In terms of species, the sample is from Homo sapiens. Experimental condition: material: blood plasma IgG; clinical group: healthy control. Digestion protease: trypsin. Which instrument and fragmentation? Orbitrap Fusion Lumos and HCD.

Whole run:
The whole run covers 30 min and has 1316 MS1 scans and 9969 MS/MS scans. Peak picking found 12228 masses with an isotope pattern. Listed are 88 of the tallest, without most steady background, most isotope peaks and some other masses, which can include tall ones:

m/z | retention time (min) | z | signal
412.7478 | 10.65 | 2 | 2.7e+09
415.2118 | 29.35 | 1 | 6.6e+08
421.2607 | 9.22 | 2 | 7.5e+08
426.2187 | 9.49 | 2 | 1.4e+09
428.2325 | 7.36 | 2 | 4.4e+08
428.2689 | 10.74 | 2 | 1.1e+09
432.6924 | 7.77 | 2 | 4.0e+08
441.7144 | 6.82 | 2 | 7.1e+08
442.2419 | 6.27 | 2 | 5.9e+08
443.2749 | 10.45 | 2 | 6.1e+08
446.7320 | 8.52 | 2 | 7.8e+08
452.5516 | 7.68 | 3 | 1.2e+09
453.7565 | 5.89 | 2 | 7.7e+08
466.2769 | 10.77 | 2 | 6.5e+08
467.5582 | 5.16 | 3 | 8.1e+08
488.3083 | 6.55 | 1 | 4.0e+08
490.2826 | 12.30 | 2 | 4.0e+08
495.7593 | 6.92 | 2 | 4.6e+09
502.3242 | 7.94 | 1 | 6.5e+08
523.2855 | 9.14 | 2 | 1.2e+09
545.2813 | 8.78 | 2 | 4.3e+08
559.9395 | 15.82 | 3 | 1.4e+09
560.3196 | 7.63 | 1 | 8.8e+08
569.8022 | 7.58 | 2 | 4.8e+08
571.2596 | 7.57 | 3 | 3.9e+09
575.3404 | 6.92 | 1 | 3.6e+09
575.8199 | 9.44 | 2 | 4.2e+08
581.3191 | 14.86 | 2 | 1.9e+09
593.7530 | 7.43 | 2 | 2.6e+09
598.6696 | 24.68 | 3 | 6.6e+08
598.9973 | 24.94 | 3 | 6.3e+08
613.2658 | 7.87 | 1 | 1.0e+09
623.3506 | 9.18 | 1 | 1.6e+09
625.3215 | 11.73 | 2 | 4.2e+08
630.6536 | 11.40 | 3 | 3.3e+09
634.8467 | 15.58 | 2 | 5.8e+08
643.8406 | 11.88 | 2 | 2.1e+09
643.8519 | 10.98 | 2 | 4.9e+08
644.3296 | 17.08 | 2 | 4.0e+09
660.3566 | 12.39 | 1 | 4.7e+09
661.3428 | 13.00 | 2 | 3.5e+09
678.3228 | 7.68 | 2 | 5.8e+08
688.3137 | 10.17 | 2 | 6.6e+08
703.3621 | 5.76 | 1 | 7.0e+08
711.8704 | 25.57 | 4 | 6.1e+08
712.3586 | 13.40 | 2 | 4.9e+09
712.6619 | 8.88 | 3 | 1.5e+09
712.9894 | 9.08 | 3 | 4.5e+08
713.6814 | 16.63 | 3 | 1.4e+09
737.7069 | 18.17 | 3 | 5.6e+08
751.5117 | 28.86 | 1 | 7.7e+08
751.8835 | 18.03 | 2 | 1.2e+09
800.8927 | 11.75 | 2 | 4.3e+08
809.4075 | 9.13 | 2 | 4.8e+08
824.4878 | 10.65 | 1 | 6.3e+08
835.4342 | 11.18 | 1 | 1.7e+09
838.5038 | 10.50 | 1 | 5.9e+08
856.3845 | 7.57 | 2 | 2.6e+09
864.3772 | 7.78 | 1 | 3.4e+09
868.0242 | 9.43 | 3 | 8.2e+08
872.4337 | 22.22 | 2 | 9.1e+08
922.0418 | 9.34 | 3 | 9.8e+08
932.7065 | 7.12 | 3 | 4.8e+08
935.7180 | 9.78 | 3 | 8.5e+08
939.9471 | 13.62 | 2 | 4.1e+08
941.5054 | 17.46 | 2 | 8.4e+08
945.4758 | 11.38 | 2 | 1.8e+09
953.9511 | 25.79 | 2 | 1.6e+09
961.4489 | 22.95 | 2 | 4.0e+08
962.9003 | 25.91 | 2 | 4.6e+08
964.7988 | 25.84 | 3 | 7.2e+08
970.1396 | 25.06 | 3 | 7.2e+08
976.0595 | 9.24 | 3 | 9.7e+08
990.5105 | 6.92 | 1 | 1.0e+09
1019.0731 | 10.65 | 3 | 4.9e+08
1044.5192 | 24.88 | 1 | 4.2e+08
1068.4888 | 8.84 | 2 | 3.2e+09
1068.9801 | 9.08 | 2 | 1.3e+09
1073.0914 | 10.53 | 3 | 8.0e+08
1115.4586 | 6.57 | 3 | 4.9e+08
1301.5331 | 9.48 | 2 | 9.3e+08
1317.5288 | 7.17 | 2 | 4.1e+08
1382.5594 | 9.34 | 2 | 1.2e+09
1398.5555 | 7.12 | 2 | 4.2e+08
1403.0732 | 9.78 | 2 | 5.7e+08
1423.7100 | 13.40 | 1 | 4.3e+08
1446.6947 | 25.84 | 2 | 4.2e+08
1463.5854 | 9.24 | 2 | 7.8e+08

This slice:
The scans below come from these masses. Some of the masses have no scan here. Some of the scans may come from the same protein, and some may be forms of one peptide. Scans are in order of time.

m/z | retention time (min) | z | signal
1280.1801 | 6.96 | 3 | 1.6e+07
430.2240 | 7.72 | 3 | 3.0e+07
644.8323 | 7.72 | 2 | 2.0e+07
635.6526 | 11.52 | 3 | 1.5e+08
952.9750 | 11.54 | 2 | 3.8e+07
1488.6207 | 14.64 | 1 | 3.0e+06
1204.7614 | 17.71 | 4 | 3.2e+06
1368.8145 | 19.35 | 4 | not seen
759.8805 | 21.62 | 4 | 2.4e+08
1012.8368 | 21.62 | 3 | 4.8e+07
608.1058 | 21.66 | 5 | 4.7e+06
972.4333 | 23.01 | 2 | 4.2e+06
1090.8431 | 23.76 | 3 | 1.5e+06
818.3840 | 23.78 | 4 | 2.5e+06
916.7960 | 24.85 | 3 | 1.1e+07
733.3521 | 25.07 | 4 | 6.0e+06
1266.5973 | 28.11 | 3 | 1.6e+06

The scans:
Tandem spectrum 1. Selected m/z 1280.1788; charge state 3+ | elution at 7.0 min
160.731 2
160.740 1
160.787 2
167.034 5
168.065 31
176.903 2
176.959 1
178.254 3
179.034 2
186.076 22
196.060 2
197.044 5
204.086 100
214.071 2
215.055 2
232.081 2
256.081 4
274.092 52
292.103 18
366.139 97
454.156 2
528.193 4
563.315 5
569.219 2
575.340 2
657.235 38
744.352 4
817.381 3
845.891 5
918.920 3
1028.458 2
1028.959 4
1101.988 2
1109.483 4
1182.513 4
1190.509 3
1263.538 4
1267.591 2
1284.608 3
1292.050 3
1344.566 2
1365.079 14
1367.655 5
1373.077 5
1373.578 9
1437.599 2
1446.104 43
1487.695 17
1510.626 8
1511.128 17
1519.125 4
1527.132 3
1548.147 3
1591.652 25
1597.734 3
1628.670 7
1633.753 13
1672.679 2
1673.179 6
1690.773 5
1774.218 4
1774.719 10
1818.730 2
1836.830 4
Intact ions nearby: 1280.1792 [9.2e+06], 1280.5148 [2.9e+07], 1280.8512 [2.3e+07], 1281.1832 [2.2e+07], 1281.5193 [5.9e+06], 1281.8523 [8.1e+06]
Annotation: -
Rank 1: no reliable match

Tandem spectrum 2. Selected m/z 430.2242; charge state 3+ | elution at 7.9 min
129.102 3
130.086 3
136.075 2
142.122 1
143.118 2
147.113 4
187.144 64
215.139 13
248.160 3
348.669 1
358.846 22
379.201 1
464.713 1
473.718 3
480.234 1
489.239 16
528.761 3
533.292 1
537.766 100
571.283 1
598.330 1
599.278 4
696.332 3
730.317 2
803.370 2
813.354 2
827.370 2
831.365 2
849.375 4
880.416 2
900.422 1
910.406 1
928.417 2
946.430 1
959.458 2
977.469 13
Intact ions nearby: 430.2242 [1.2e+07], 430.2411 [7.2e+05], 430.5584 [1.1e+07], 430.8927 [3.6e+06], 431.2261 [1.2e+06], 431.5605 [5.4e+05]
Annotation: 147.113 [y1]; 248.160 [y2]; 379.201 [y3]; 880.416 [y7]; 977.469 [y8]; 489.239 [y8^2]; 537.766 [y9^2]; 358.846 [y9^3]; 215.139 [b2]; 129.102 [y1-18]; 130.086 [y1-17]; 959.458 [y8-18]; 480.234 [y8-18^2]; 528.761 [y9-18^2]; 187.144 [a2]; 599.278 [internal-PSREE]; 696.332 [internal-PPSREE]; 730.317 [internal-PSREEM]
Rank 1: TLPPSREEMTK, high, 99%
Protein: Immunoglobulin heavy constant gamma 2 (IGHG2, P01859) (or a close relative)

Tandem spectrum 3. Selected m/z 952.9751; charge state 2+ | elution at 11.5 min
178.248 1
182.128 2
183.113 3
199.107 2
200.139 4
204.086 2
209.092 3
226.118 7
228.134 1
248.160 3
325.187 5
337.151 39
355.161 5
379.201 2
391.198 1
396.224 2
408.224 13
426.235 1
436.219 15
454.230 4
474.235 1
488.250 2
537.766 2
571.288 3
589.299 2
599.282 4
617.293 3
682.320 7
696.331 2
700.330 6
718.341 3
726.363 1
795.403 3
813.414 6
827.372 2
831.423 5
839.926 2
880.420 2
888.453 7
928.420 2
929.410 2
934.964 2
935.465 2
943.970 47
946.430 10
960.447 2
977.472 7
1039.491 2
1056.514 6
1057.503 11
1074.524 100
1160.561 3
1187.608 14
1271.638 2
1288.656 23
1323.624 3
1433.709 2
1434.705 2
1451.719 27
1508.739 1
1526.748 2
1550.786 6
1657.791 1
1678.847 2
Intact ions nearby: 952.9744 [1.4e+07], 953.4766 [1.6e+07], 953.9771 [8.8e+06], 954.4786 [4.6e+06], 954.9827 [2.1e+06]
Relative to scan 2, this peptide measures about 616.28 Da heavier. Shared peaks include scan 2's y2, y3, y7, y8 and y9^2. Shifted by that mass: that scan's b2 to 831.423 (b7 here).
Annotation: 248.160 [y2]; 379.201 [y3]; 880.420 [y7]; 977.472 [y8]; 1074.524 [y9]; 537.766 [y9^2]; 1187.608 [y10]; 1288.656 [y11]; 1451.719 [y12]; 726.363 [y12^2]; 1550.786 [y13]; 1678.847 [y14]; 839.926 [y14^2]; 888.453 [y15^2]; 355.161 [b3]; 454.230 [b4]; 617.293 [b5]; 718.341 [b6]; 831.423 [b7]; 1526.748 [b13]; 1657.791 [b14]; 960.447 [y8-17]; 1056.514 [y9-18]; 1057.503 [y9-17]; 1271.638 [y11-17]; 1433.709 [y12-18]; 1434.705 [y12-17]; 209.092 [b2-18]; 337.151 [b3-18]; 436.219 [b4-18]; 599.282 [b5-18]; 700.330 [b6-18]; 813.414 [b7-18]; 1508.739 [b13-18]; 199.107 [a2]; 426.235 [a4]; 589.299 [a5]; 943.970 [p-18^2]; 200.139 [internal-QV-28]; 226.118 [internal-PQ]; 228.134 [internal-QV]; 325.187 [internal-PQV]; 391.198 [internal-QVY]; 488.250 [internal-PQVY]; 696.331 [internal-PPSREE]
Rank 1: EPQVYTLPPSREEMTK, high, 99%
Protein: Immunoglobulin heavy constant gamma 2 (IGHG2, P01859) (or a close relative)

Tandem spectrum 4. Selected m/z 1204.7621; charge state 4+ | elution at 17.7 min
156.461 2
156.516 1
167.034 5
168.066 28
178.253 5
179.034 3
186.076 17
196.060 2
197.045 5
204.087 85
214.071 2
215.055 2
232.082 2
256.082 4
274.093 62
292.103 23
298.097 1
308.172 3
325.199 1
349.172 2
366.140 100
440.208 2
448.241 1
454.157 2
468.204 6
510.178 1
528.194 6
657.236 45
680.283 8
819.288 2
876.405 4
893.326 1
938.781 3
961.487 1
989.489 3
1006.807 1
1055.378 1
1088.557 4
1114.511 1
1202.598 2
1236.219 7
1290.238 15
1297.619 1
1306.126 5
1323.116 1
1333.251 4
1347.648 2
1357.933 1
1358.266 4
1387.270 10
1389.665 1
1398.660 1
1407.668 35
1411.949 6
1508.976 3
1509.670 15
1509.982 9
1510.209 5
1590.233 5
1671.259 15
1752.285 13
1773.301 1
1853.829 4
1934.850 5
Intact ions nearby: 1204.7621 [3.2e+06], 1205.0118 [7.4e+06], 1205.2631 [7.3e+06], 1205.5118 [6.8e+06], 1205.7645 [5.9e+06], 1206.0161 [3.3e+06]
Annotation: 349.172 [y3]; 448.241 [y4]; 308.172 [b3]; 468.204 [b4]; 680.283 [b6]; 876.405 [b8]; 989.489 [b9]; 1088.557 [b10]; 1202.598 [b11]; 440.208 [a4]; 961.487 [a9]; 168.066 [HexNAc-2H2O oxonium]; 186.076 [HexNAc-H2O oxonium]; 204.087 [HexNAc oxonium]; 274.093 [NeuAc-H2O oxonium]; 292.103 [NeuAc oxonium]; 366.140 [HexHexNAc oxonium]; 528.194 [Hex2HexNAc oxonium]; 657.236 [HexHexNAcNeuAc oxonium]; 938.781 [Y1^3]; 1114.511 [Y4^3]; 1306.126 [Y0^2]; 1407.668 [Y1^2]; 1590.233 [Y3^2]; 1671.259 [Y4^2]; 1752.285 [Y5^2]; 298.097 [internal-HC[Carbamidomethyl]]; 510.178 [internal-HC[Carbamidomethyl]PD]
Rank 1: LGHC[Carbamidomethyl]PDPVLVNGEFSSSGPVN[Glycan:HexNAc4Hex5NeuAc2]VSDK, fairly high, 90%
Protein: C4b-binding protein beta chain (C4BPB, P20851)

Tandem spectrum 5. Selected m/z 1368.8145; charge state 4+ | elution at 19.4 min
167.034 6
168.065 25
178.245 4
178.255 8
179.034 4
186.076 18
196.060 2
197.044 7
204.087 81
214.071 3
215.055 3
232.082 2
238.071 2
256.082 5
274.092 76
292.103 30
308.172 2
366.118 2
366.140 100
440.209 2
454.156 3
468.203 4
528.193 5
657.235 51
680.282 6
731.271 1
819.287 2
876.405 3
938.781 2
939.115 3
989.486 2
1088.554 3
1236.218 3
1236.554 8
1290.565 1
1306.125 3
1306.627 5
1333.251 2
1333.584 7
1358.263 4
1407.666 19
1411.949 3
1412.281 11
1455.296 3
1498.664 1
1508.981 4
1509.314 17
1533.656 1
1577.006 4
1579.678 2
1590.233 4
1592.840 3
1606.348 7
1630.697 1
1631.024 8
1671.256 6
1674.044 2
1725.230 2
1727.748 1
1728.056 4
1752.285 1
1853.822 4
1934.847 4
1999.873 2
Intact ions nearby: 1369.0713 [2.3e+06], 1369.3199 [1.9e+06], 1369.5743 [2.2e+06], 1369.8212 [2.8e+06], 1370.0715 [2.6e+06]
Annotation: 308.172 [b3]; 468.203 [b4]; 680.282 [b6]; 876.405 [b8]; 989.486 [b9]; 1088.554 [b10]; 440.209 [a4]; 168.065 [HexNAc-2H2O oxonium]; 186.076 [HexNAc-H2O oxonium]; 204.087 [HexNAc oxonium]; 274.092 [NeuAc-H2O oxonium]; 292.103 [NeuAc oxonium]; 366.140 [HexHexNAc oxonium]; 528.193 [Hex2HexNAc oxonium]; 657.235 [HexHexNAcNeuAc oxonium]; 938.781 [Y1^3]; 1306.125 [Y0^2]; 1407.666 [Y1^2]; 1590.233 [Y3^2]; 1671.256 [Y4^2]; 1752.285 [Y5^2]; 939.115 [Y1^3 iso1]; 1306.627 [Y0^2 iso1]
Rank 1: LGHC[Carbamidomethyl]PDPVLVNGEFSSSGPVN[Glycan:HexNAc5Hex6NeuAc3]VSDK, fairly high, 90%
Protein: C4b-binding protein beta chain (C4BPB, P20851)

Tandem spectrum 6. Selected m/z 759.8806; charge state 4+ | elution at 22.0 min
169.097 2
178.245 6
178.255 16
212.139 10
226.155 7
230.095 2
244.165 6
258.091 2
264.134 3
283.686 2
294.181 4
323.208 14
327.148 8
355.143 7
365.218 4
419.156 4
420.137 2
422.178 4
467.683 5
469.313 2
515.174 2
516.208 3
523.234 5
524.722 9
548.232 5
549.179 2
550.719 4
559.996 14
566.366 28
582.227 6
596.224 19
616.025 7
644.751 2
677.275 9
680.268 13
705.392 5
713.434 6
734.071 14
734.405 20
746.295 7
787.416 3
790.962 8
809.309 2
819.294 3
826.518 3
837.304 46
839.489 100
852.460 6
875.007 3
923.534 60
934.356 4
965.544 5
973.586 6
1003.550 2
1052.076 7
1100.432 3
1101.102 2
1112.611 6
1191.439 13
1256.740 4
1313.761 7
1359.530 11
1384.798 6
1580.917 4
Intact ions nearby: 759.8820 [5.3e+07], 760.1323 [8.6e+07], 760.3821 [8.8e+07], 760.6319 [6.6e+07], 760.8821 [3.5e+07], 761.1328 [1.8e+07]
Annotation: 244.165 [y2]; 469.313 [y4]; 566.366 [y5]; 283.686 [y5^2]; 713.434 [y6]; 826.518 [y7]; 973.586 [y8]; 1256.740 [y11]; 1313.761 [y12]; 1384.798 [y13]; 1580.917 [y15]; 790.962 [y15^2]; 839.489 [y16^2]; 559.996 [y16^3]; 875.007 [y17^2]; 923.534 [y18^2]; 616.025 [y18^3]; 1003.550 [y19^2]; 1052.076 [y20^2]; 734.071 [y21^3]; 787.416 [y22^3]; 548.232 [b4]; 677.275 [b5]; 837.304 [b6]; 419.156 [b6^2]; 934.356 [b7]; 467.683 [b7^2]; 516.208 [b8^2]; 1191.439 [b9]; 596.224 [b9^2]; 644.751 [b10^2]; 1359.530 [b11]; 680.268 [b11^2]; 226.155 [y2-18]; 819.294 [b6-18]; 809.309 [a6]; 169.097 [internal-PA]; 230.095 [internal-C[Carbamidomethyl]P-28]; 258.091 [internal-C[Carbamidomethyl]P]; 294.181 [internal-PPV]; 323.208 [internal-PPK]; 355.143 [internal-C[Carbamidomethyl]PP]; 365.218 [internal-APPV]; 420.137 [internal-C[Carbamidomethyl]C[Carbamidomethyl]V]; 515.174 [internal-C[Carbamidomethyl]PPC[Carbamidomethyl]]; 523.234 [internal-PPC[Carbamidomethyl]PA]; 549.179 [internal-C[Carbamidomethyl]C[Carbamidomethyl]VE]; 734.405 [y21^3 iso1]
Rank 1: KC[Carbamidomethyl]C[Carbamidomethyl]VEC[Carbamidomethyl]PPC[Carbamidomethyl]PAPPVAGPSVFLFPPKPK, high, 99%
Protein: Immunoglobulin heavy constant gamma 2 (IGHG2, P01859)

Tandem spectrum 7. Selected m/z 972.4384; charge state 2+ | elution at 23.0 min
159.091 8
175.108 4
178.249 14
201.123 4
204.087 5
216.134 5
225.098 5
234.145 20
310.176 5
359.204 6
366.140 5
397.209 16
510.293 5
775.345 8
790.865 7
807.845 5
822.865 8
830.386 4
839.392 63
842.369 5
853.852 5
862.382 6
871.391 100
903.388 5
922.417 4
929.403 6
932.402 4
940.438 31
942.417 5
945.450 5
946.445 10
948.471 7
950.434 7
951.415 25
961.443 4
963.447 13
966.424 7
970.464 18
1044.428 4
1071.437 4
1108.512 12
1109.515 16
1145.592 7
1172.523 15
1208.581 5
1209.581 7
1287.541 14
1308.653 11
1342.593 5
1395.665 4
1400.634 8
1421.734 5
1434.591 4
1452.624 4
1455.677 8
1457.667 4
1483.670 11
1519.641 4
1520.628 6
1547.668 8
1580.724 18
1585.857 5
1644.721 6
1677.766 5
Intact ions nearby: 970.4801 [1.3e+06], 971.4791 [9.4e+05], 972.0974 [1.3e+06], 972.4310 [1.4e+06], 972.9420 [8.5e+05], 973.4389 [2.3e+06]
Annotation: -
Rank 1: unidentified

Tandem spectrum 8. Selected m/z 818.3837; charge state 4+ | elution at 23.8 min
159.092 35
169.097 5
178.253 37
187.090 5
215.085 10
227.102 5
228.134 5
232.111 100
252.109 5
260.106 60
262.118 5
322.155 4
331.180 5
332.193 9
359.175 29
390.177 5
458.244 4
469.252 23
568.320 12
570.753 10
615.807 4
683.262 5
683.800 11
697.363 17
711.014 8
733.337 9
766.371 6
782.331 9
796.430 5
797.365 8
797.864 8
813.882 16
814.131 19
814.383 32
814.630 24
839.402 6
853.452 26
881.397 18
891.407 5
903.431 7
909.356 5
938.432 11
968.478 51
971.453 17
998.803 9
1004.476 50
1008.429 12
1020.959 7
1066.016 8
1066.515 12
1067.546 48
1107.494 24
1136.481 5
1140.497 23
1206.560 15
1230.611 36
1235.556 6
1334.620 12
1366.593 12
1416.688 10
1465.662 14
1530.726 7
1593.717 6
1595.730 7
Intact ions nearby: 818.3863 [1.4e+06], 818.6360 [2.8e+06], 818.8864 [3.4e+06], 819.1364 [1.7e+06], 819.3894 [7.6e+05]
Annotation: 332.193 [y3]; 469.252 [y4]; 568.320 [y5]; 697.363 [y6]; 796.430 [y7]; 853.452 [y8]; 968.478 [y9]; 1067.546 [y10]; 1230.611 [y11]; 615.807 [y11^2]; 1416.688 [y12]; 1530.726 [y13]; 839.402 [y14^2]; 903.431 [y15^2]; 1066.016 [y18^2]; 711.014 [y18^3]; 938.432 [y24^3]; 971.453 [y25^3]; 1004.476 [y26^3]; 260.106 [b2]; 359.175 [b3]; 458.244 [b4]; 1140.497 [b10]; 570.753 [b10^2]; 1366.593 [b12]; 683.800 [b12^2]; 1465.662 [b13]; 733.337 [b13^2]; 1593.717 [b14]; 797.365 [b14^2]; 1020.959 [b17^2]; 232.111 [a2]; 331.180 [a3]; 813.882 [p-18^4]; 814.131 [p-17^4]; 227.102 [internal-PE]; 228.134 [internal-VQ]; 252.109 [internal-HN]; 262.118 [internal-FN]; 390.177 [internal-QFN]; 159.092 [W immonium]; 797.864 [b14^2 iso1]; 814.383 [p-17^4 iso1]; 814.630 [p-17^4 iso2]; 1066.515 [y18^2 iso1]
Rank 1: C[Carbamidomethyl]VVVDVSHEDPEVQFNWYVDGVEVHNAK, high, 99%
Protein: Immunoglobulin heavy constant gamma 2 (IGHG2, P01859)

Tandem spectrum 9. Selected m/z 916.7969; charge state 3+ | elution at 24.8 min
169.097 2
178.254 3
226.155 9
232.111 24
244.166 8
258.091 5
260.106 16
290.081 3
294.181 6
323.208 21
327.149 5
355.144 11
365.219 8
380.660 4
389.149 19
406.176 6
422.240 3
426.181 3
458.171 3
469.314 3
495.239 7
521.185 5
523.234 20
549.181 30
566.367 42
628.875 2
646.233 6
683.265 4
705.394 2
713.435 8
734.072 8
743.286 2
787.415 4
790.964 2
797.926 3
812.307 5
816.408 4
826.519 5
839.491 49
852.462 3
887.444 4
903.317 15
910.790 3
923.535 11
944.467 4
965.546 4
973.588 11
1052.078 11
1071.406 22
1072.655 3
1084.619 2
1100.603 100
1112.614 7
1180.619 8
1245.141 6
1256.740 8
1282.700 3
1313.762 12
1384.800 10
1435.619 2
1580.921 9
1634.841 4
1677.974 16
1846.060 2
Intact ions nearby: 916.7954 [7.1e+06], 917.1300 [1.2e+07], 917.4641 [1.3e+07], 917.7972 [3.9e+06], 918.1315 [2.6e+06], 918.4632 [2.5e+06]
Compared with scan 6, this peptide measures about 288.12 Da lighter. The peaks in common include scan 6's y12, y13, y15, y15^2, y16^2, y18^2, y20^2 and y22^3. Moved by the same mass: scan 6's b4 to 260.106 (b2 here), b5 to 389.149 (b3 here), b6 to 549.181 (b4 here), b7 to 646.233 (b5 here), b9 to 903.317 (b7 here).
Annotation: 244.166 [y2]; 469.314 [y4]; 566.367 [y5]; 713.435 [y6]; 826.519 [y7]; 973.588 [y8]; 1072.655 [y9]; 1256.740 [y11]; 628.875 [y11^2]; 1313.762 [y12]; 1384.800 [y13]; 1580.921 [y15]; 790.964 [y15^2]; 1677.974 [y16]; 839.491 [y16^2]; 1846.060 [y18]; 923.535 [y18^2]; 1052.078 [y20^2]; 1100.603 [y21^2]; 1180.619 [y22^2]; 787.415 [y22^3]; 1245.141 [y23^2]; 260.106 [b2]; 389.149 [b3]; 549.181 [b4]; 646.233 [b5]; 743.286 [b6]; 903.317 [b7]; 1071.406 [b9]; 1435.619 [b13]; 226.155 [y2-18]; 232.111 [a2]; 521.185 [a4]; 910.790 [p-18^3]; 169.097 [internal-PA]; 258.091 [internal-C[Carbamidomethyl]P]; 290.081 [internal-EC[Carbamidomethyl]]; 294.181 [internal-PPV]; 323.208 [internal-PPK]; 355.144 [internal-C[Carbamidomethyl]PP]; 365.219 [internal-APPV]; 422.240 [internal-PPVAG]; 426.181 [internal-PC[Carbamidomethyl]PA]; 523.234 [internal-PPC[Carbamidomethyl]PA]
Rank 1: C[Carbamidomethyl]VEC[Carbamidomethyl]PPC[Carbamidomethyl]PAPPVAGPSVFLFPPKPK, high, 99%
Protein: Immunoglobulin heavy constant gamma 2 (IGHG2, P01859)

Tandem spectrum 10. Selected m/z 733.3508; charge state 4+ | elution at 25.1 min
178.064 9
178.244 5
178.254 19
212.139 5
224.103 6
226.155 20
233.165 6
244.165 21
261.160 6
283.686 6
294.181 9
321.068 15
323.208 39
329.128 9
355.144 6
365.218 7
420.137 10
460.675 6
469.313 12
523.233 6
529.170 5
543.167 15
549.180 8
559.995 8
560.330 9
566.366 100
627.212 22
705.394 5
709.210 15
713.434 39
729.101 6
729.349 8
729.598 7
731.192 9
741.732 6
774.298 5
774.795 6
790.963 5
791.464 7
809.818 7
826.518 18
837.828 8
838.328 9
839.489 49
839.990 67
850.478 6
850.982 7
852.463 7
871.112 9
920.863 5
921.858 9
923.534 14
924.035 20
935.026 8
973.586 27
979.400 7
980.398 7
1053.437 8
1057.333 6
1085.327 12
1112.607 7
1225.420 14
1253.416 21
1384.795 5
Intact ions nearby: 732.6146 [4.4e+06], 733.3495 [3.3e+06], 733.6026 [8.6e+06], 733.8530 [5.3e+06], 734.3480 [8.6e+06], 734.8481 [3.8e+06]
Relative to scan 6, the neutral mass is about 106.12 Da lighter. Shared peaks include scan 6's y6, y7, y8, y13, y15^2, y16^2, y16^3 and y18^2. Shifted by that mass: that scan's b6 to 731.192 (b5 here), b9 to 1085.327 (b8 here), b11 to 1253.416 (b10 here).
Annotation: 244.165 [y2]; 469.313 [y4]; 566.366 [y5]; 283.686 [y5^2]; 713.434 [y6]; 826.518 [y7]; 973.586 [y8]; 1384.795 [y13]; 790.963 [y15^2]; 839.489 [y16^2]; 559.995 [y16^3]; 923.534 [y18^2]; 321.068 [b2]; 420.137 [b3]; 731.192 [b5]; 1085.327 [b8]; 1253.416 [b10]; 226.155 [y2-18]; 1057.333 [a8]; 1225.420 [a10]; 729.101 [p-17^4]; 233.165 [internal-FL-28]; 261.160 [internal-FL]; 294.181 [internal-PPV]; 323.208 [internal-PPK]; 329.128 [internal-C[Carbamidomethyl]PA]; 355.144 [internal-C[Carbamidomethyl]PP]; 365.218 [internal-APPV]; 523.233 [internal-PPC[Carbamidomethyl]PA]; 560.330 [y16^3 iso1]; 729.349 [p-17^4 iso1]; 729.598 [p-17^4 iso2]; 791.464 [y15^2 iso1]; 839.990 [y16^2 iso1]; 924.035 [y18^2 iso1]
Rank 1: C[Carbamidomethyl]C[Carbamidomethyl]VEC[Carbamidomethyl]PPC[Carbamidomethyl]PAPPVAGPSVFLFPPKPK, carrying a sodium ion in place of a proton (+21.982 Da) at an undetermined site, fairly high, 90%
Protein: Immunoglobulin heavy constant gamma 2 (IGHG2, P01859)

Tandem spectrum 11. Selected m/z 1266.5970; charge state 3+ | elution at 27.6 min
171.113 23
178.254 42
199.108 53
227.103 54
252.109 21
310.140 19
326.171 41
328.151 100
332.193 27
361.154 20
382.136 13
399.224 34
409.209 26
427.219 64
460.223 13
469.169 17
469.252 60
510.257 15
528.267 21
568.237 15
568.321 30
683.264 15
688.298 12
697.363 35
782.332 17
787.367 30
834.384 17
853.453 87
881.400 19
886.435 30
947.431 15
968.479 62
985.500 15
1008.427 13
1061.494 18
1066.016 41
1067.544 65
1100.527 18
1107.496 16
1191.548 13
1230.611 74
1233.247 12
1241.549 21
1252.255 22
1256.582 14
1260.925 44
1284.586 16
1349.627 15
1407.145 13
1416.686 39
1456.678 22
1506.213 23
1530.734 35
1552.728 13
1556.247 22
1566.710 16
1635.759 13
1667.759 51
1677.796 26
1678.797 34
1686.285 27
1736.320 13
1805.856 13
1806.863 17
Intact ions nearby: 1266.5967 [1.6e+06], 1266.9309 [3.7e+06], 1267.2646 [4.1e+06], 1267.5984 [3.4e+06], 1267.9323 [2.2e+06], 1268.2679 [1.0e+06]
Relative to scan 8, this peptide measures about 527.26 Da heavier. Shared peaks include that scan's y6, y8, y9, y10, y11, y12, y13 and y18^2. Shifted by that mass, divided by the ion's charge: that scan's b2 to 787.367 (b7 here), b3 to 886.435 (b8 here), b4 to 985.500 (b9 here), b10 to 1667.759 (b15 here), b10^2 to 834.384 (b15^2 here).
Annotation: 332.193 [y3]; 469.252 [y4]; 568.321 [y5]; 697.363 [y6]; 853.453 [y8]; 968.479 [y9]; 1067.544 [y10]; 1230.611 [y11]; 1416.686 [y12]; 1530.734 [y13]; 1677.796 [y14]; 1805.856 [y15]; 1066.016 [y18^2]; 1256.582 [y21^2]; 1349.627 [y23^2]; 1407.145 [y24^2]; 1456.678 [y25^2]; 1506.213 [y26^2]; 1635.759 [y28^2]; 1686.285 [y29^2]; 199.108 [b2]; 328.151 [b3]; 427.219 [b4]; 528.267 [b5]; 688.298 [b6]; 787.367 [b7]; 886.435 [b8]; 985.500 [b9]; 1100.527 [b10]; 1552.728 [b14]; 1667.759 [b15]; 834.384 [b15^2]; 947.431 [b17^2]; 1191.548 [b21^2]; 1284.586 [b22^2]; 310.140 [b3-18]; 409.209 [b4-18]; 510.257 [b5-18]; 171.113 [a2]; 399.224 [a4]; 1260.925 [p-17^3]; 227.103 [internal-PE]; 252.109 [internal-HN]; 326.171 [internal-PEV]; 361.154 [internal-VTC[Carbamidomethyl]]; 382.136 [internal-HED]; 460.223 [internal-VTC[Carbamidomethyl]V]; 469.169 [internal-SHED]; 1678.797 [y14 iso1]; 1806.863 [y15 iso1]
Rank 1: TPEVTC[Carbamidomethyl]VVVDVSHEDPEVQFNWYVDGVEVHNAK, high, 99%
Protein: Immunoglobulin heavy constant gamma 2 (IGHG2, P01859)

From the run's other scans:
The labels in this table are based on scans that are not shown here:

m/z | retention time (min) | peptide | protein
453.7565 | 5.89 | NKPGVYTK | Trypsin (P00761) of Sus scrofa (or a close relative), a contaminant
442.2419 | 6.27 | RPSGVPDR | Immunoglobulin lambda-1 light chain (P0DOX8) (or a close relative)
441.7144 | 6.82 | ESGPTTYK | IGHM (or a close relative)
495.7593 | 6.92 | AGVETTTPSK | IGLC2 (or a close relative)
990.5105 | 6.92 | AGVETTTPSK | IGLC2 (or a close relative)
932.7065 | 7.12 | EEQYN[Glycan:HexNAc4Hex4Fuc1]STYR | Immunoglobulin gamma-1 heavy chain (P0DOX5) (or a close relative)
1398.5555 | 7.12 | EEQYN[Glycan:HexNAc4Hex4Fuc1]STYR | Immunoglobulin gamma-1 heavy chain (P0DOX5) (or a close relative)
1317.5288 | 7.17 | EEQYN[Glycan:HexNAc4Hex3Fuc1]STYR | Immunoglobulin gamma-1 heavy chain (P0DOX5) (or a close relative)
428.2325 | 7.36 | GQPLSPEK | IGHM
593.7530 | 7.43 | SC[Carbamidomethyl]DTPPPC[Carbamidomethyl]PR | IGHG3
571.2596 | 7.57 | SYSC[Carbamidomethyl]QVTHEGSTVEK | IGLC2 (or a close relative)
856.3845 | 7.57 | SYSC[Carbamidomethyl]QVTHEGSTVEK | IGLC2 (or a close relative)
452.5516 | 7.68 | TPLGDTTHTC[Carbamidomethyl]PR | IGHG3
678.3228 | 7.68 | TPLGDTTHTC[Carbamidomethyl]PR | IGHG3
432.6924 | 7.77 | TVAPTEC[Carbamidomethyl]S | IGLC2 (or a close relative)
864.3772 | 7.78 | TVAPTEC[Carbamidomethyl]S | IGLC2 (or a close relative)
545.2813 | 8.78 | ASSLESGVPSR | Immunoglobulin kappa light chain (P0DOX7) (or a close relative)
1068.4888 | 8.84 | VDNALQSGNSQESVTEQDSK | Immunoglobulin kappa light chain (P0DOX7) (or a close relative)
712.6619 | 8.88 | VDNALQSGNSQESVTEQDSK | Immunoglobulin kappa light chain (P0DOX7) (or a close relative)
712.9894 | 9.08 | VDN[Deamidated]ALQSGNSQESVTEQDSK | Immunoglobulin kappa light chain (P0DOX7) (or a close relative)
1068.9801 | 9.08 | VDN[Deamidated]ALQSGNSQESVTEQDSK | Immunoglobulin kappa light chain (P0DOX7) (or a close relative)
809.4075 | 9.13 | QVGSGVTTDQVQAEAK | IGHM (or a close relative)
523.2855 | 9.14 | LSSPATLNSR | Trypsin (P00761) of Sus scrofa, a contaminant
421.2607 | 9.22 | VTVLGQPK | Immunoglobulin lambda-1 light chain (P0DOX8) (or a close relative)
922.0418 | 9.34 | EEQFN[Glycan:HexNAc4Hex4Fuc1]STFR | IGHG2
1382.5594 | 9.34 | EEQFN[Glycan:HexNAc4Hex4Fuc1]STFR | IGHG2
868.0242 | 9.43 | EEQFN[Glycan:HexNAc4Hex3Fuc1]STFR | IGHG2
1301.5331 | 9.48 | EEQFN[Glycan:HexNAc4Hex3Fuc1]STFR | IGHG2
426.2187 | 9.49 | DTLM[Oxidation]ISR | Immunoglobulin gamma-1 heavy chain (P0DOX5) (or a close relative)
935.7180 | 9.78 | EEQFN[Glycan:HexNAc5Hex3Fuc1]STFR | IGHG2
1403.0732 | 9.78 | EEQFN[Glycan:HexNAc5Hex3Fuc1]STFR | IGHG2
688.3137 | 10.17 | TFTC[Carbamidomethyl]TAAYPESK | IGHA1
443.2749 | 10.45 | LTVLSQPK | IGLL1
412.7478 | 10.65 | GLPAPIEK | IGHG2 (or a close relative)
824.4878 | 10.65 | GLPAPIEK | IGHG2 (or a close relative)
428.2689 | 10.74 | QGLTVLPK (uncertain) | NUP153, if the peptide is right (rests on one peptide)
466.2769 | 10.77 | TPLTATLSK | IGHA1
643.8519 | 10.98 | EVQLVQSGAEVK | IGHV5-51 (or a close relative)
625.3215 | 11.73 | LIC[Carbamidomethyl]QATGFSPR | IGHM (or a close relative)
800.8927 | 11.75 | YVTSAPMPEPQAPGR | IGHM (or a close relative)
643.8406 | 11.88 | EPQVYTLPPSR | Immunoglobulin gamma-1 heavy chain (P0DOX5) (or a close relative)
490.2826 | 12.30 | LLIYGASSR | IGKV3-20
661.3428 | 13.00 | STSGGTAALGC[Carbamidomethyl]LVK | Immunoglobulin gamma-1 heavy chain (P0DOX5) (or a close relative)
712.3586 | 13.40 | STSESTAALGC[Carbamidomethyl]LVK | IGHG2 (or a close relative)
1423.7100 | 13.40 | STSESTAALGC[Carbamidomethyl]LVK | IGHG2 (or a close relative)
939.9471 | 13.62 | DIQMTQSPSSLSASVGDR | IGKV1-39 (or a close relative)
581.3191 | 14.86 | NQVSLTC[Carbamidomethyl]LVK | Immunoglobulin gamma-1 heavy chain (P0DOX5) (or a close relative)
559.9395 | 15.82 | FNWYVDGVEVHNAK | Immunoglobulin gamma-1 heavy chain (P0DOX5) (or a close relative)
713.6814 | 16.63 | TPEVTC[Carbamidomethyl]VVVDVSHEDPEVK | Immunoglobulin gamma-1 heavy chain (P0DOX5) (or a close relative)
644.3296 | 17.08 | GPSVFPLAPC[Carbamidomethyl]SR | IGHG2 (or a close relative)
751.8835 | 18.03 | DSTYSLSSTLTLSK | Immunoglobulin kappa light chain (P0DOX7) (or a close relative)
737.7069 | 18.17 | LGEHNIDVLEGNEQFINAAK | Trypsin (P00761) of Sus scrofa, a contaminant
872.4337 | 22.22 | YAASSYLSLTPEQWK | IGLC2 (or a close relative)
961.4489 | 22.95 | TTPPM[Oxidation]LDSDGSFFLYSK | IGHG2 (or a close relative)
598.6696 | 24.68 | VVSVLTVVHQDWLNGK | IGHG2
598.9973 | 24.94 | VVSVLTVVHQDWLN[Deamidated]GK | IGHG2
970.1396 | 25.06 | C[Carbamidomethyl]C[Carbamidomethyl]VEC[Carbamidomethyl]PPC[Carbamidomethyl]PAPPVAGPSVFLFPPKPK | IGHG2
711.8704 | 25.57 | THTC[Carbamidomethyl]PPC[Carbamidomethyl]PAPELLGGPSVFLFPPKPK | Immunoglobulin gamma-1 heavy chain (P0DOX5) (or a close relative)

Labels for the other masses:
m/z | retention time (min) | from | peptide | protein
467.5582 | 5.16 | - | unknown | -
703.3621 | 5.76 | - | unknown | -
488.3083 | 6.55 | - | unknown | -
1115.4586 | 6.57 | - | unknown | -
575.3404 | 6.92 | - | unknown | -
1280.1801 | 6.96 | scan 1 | unknown | -
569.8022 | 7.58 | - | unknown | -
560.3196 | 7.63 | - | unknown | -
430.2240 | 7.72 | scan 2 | TLPPSREEMTK | IGHG2 (or a close relative)
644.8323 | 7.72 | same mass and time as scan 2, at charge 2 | TLPPSREEMTK | IGHG2 (or a close relative)
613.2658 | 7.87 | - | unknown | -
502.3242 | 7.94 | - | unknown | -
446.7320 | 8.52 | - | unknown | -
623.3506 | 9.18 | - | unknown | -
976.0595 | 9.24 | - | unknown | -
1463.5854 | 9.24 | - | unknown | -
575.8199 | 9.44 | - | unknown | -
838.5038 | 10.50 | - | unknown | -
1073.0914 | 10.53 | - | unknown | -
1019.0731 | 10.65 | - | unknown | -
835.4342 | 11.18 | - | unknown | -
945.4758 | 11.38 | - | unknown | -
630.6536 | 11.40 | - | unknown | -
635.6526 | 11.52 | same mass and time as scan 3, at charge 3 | EPQVYTLPPSREEMTK | IGHG2 (or a close relative)
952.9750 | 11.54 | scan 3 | EPQVYTLPPSREEMTK | IGHG2 (or a close relative)
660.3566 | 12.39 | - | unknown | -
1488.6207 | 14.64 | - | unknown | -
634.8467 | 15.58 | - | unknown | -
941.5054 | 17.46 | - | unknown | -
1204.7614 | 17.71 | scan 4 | LGHC[Carbamidomethyl]PDPVLVNGEFSSSGPVN[Glycan:HexNAc4Hex5NeuAc2]VSDK | C4BPB
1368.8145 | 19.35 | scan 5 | LGHC[Carbamidomethyl]PDPVLVNGEFSSSGPVN[Glycan:HexNAc5Hex6NeuAc3]VSDK | C4BPB
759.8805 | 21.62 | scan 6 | KC[Carbamidomethyl]C[Carbamidomethyl]VEC[Carbamidomethyl]PPC[Carbamidomethyl]PAPPVAGPSVFLFPPKPK | IGHG2
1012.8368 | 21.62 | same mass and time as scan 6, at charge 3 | KC[Carbamidomethyl]C[Carbamidomethyl]VEC[Carbamidomethyl]PPC[Carbamidomethyl]PAPPVAGPSVFLFPPKPK | IGHG2
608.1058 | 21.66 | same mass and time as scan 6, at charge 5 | KC[Carbamidomethyl]C[Carbamidomethyl]VEC[Carbamidomethyl]PPC[Carbamidomethyl]PAPPVAGPSVFLFPPKPK | IGHG2
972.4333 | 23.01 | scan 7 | unknown | -
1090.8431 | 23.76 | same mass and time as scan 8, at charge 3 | C[Carbamidomethyl]VVVDVSHEDPEVQFNWYVDGVEVHNAK | IGHG2
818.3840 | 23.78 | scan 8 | C[Carbamidomethyl]VVVDVSHEDPEVQFNWYVDGVEVHNAK | IGHG2
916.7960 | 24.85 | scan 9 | C[Carbamidomethyl]VEC[Carbamidomethyl]PPC[Carbamidomethyl]PAPPVAGPSVFLFPPKPK | IGHG2
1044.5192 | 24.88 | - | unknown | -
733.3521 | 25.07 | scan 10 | C[Carbamidomethyl]C[Carbamidomethyl]VEC[Carbamidomethyl]PPC[Carbamidomethyl]PAPPVAGPSVFLFPPKPK, carrying a sodium ion in place of a proton (+21.982 Da) at an undetermined site | IGHG2
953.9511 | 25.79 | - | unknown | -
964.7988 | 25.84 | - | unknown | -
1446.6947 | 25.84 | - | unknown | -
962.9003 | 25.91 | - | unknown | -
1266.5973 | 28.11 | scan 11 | TPEVTC[Carbamidomethyl]VVVDVSHEDPEVQFNWYVDGVEVHNAK | IGHG2
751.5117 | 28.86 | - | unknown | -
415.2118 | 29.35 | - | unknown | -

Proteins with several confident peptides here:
- Scans 2, 3, 6, 8, 9, 10 and 11: 7 peptides of Immunoglobulin heavy constant gamma 2 (IGHG2, P01859). These scans cover residues 101-127, 135-167 and 224-239 of its 395 residues. 2 of the peptides could also come from a close relative.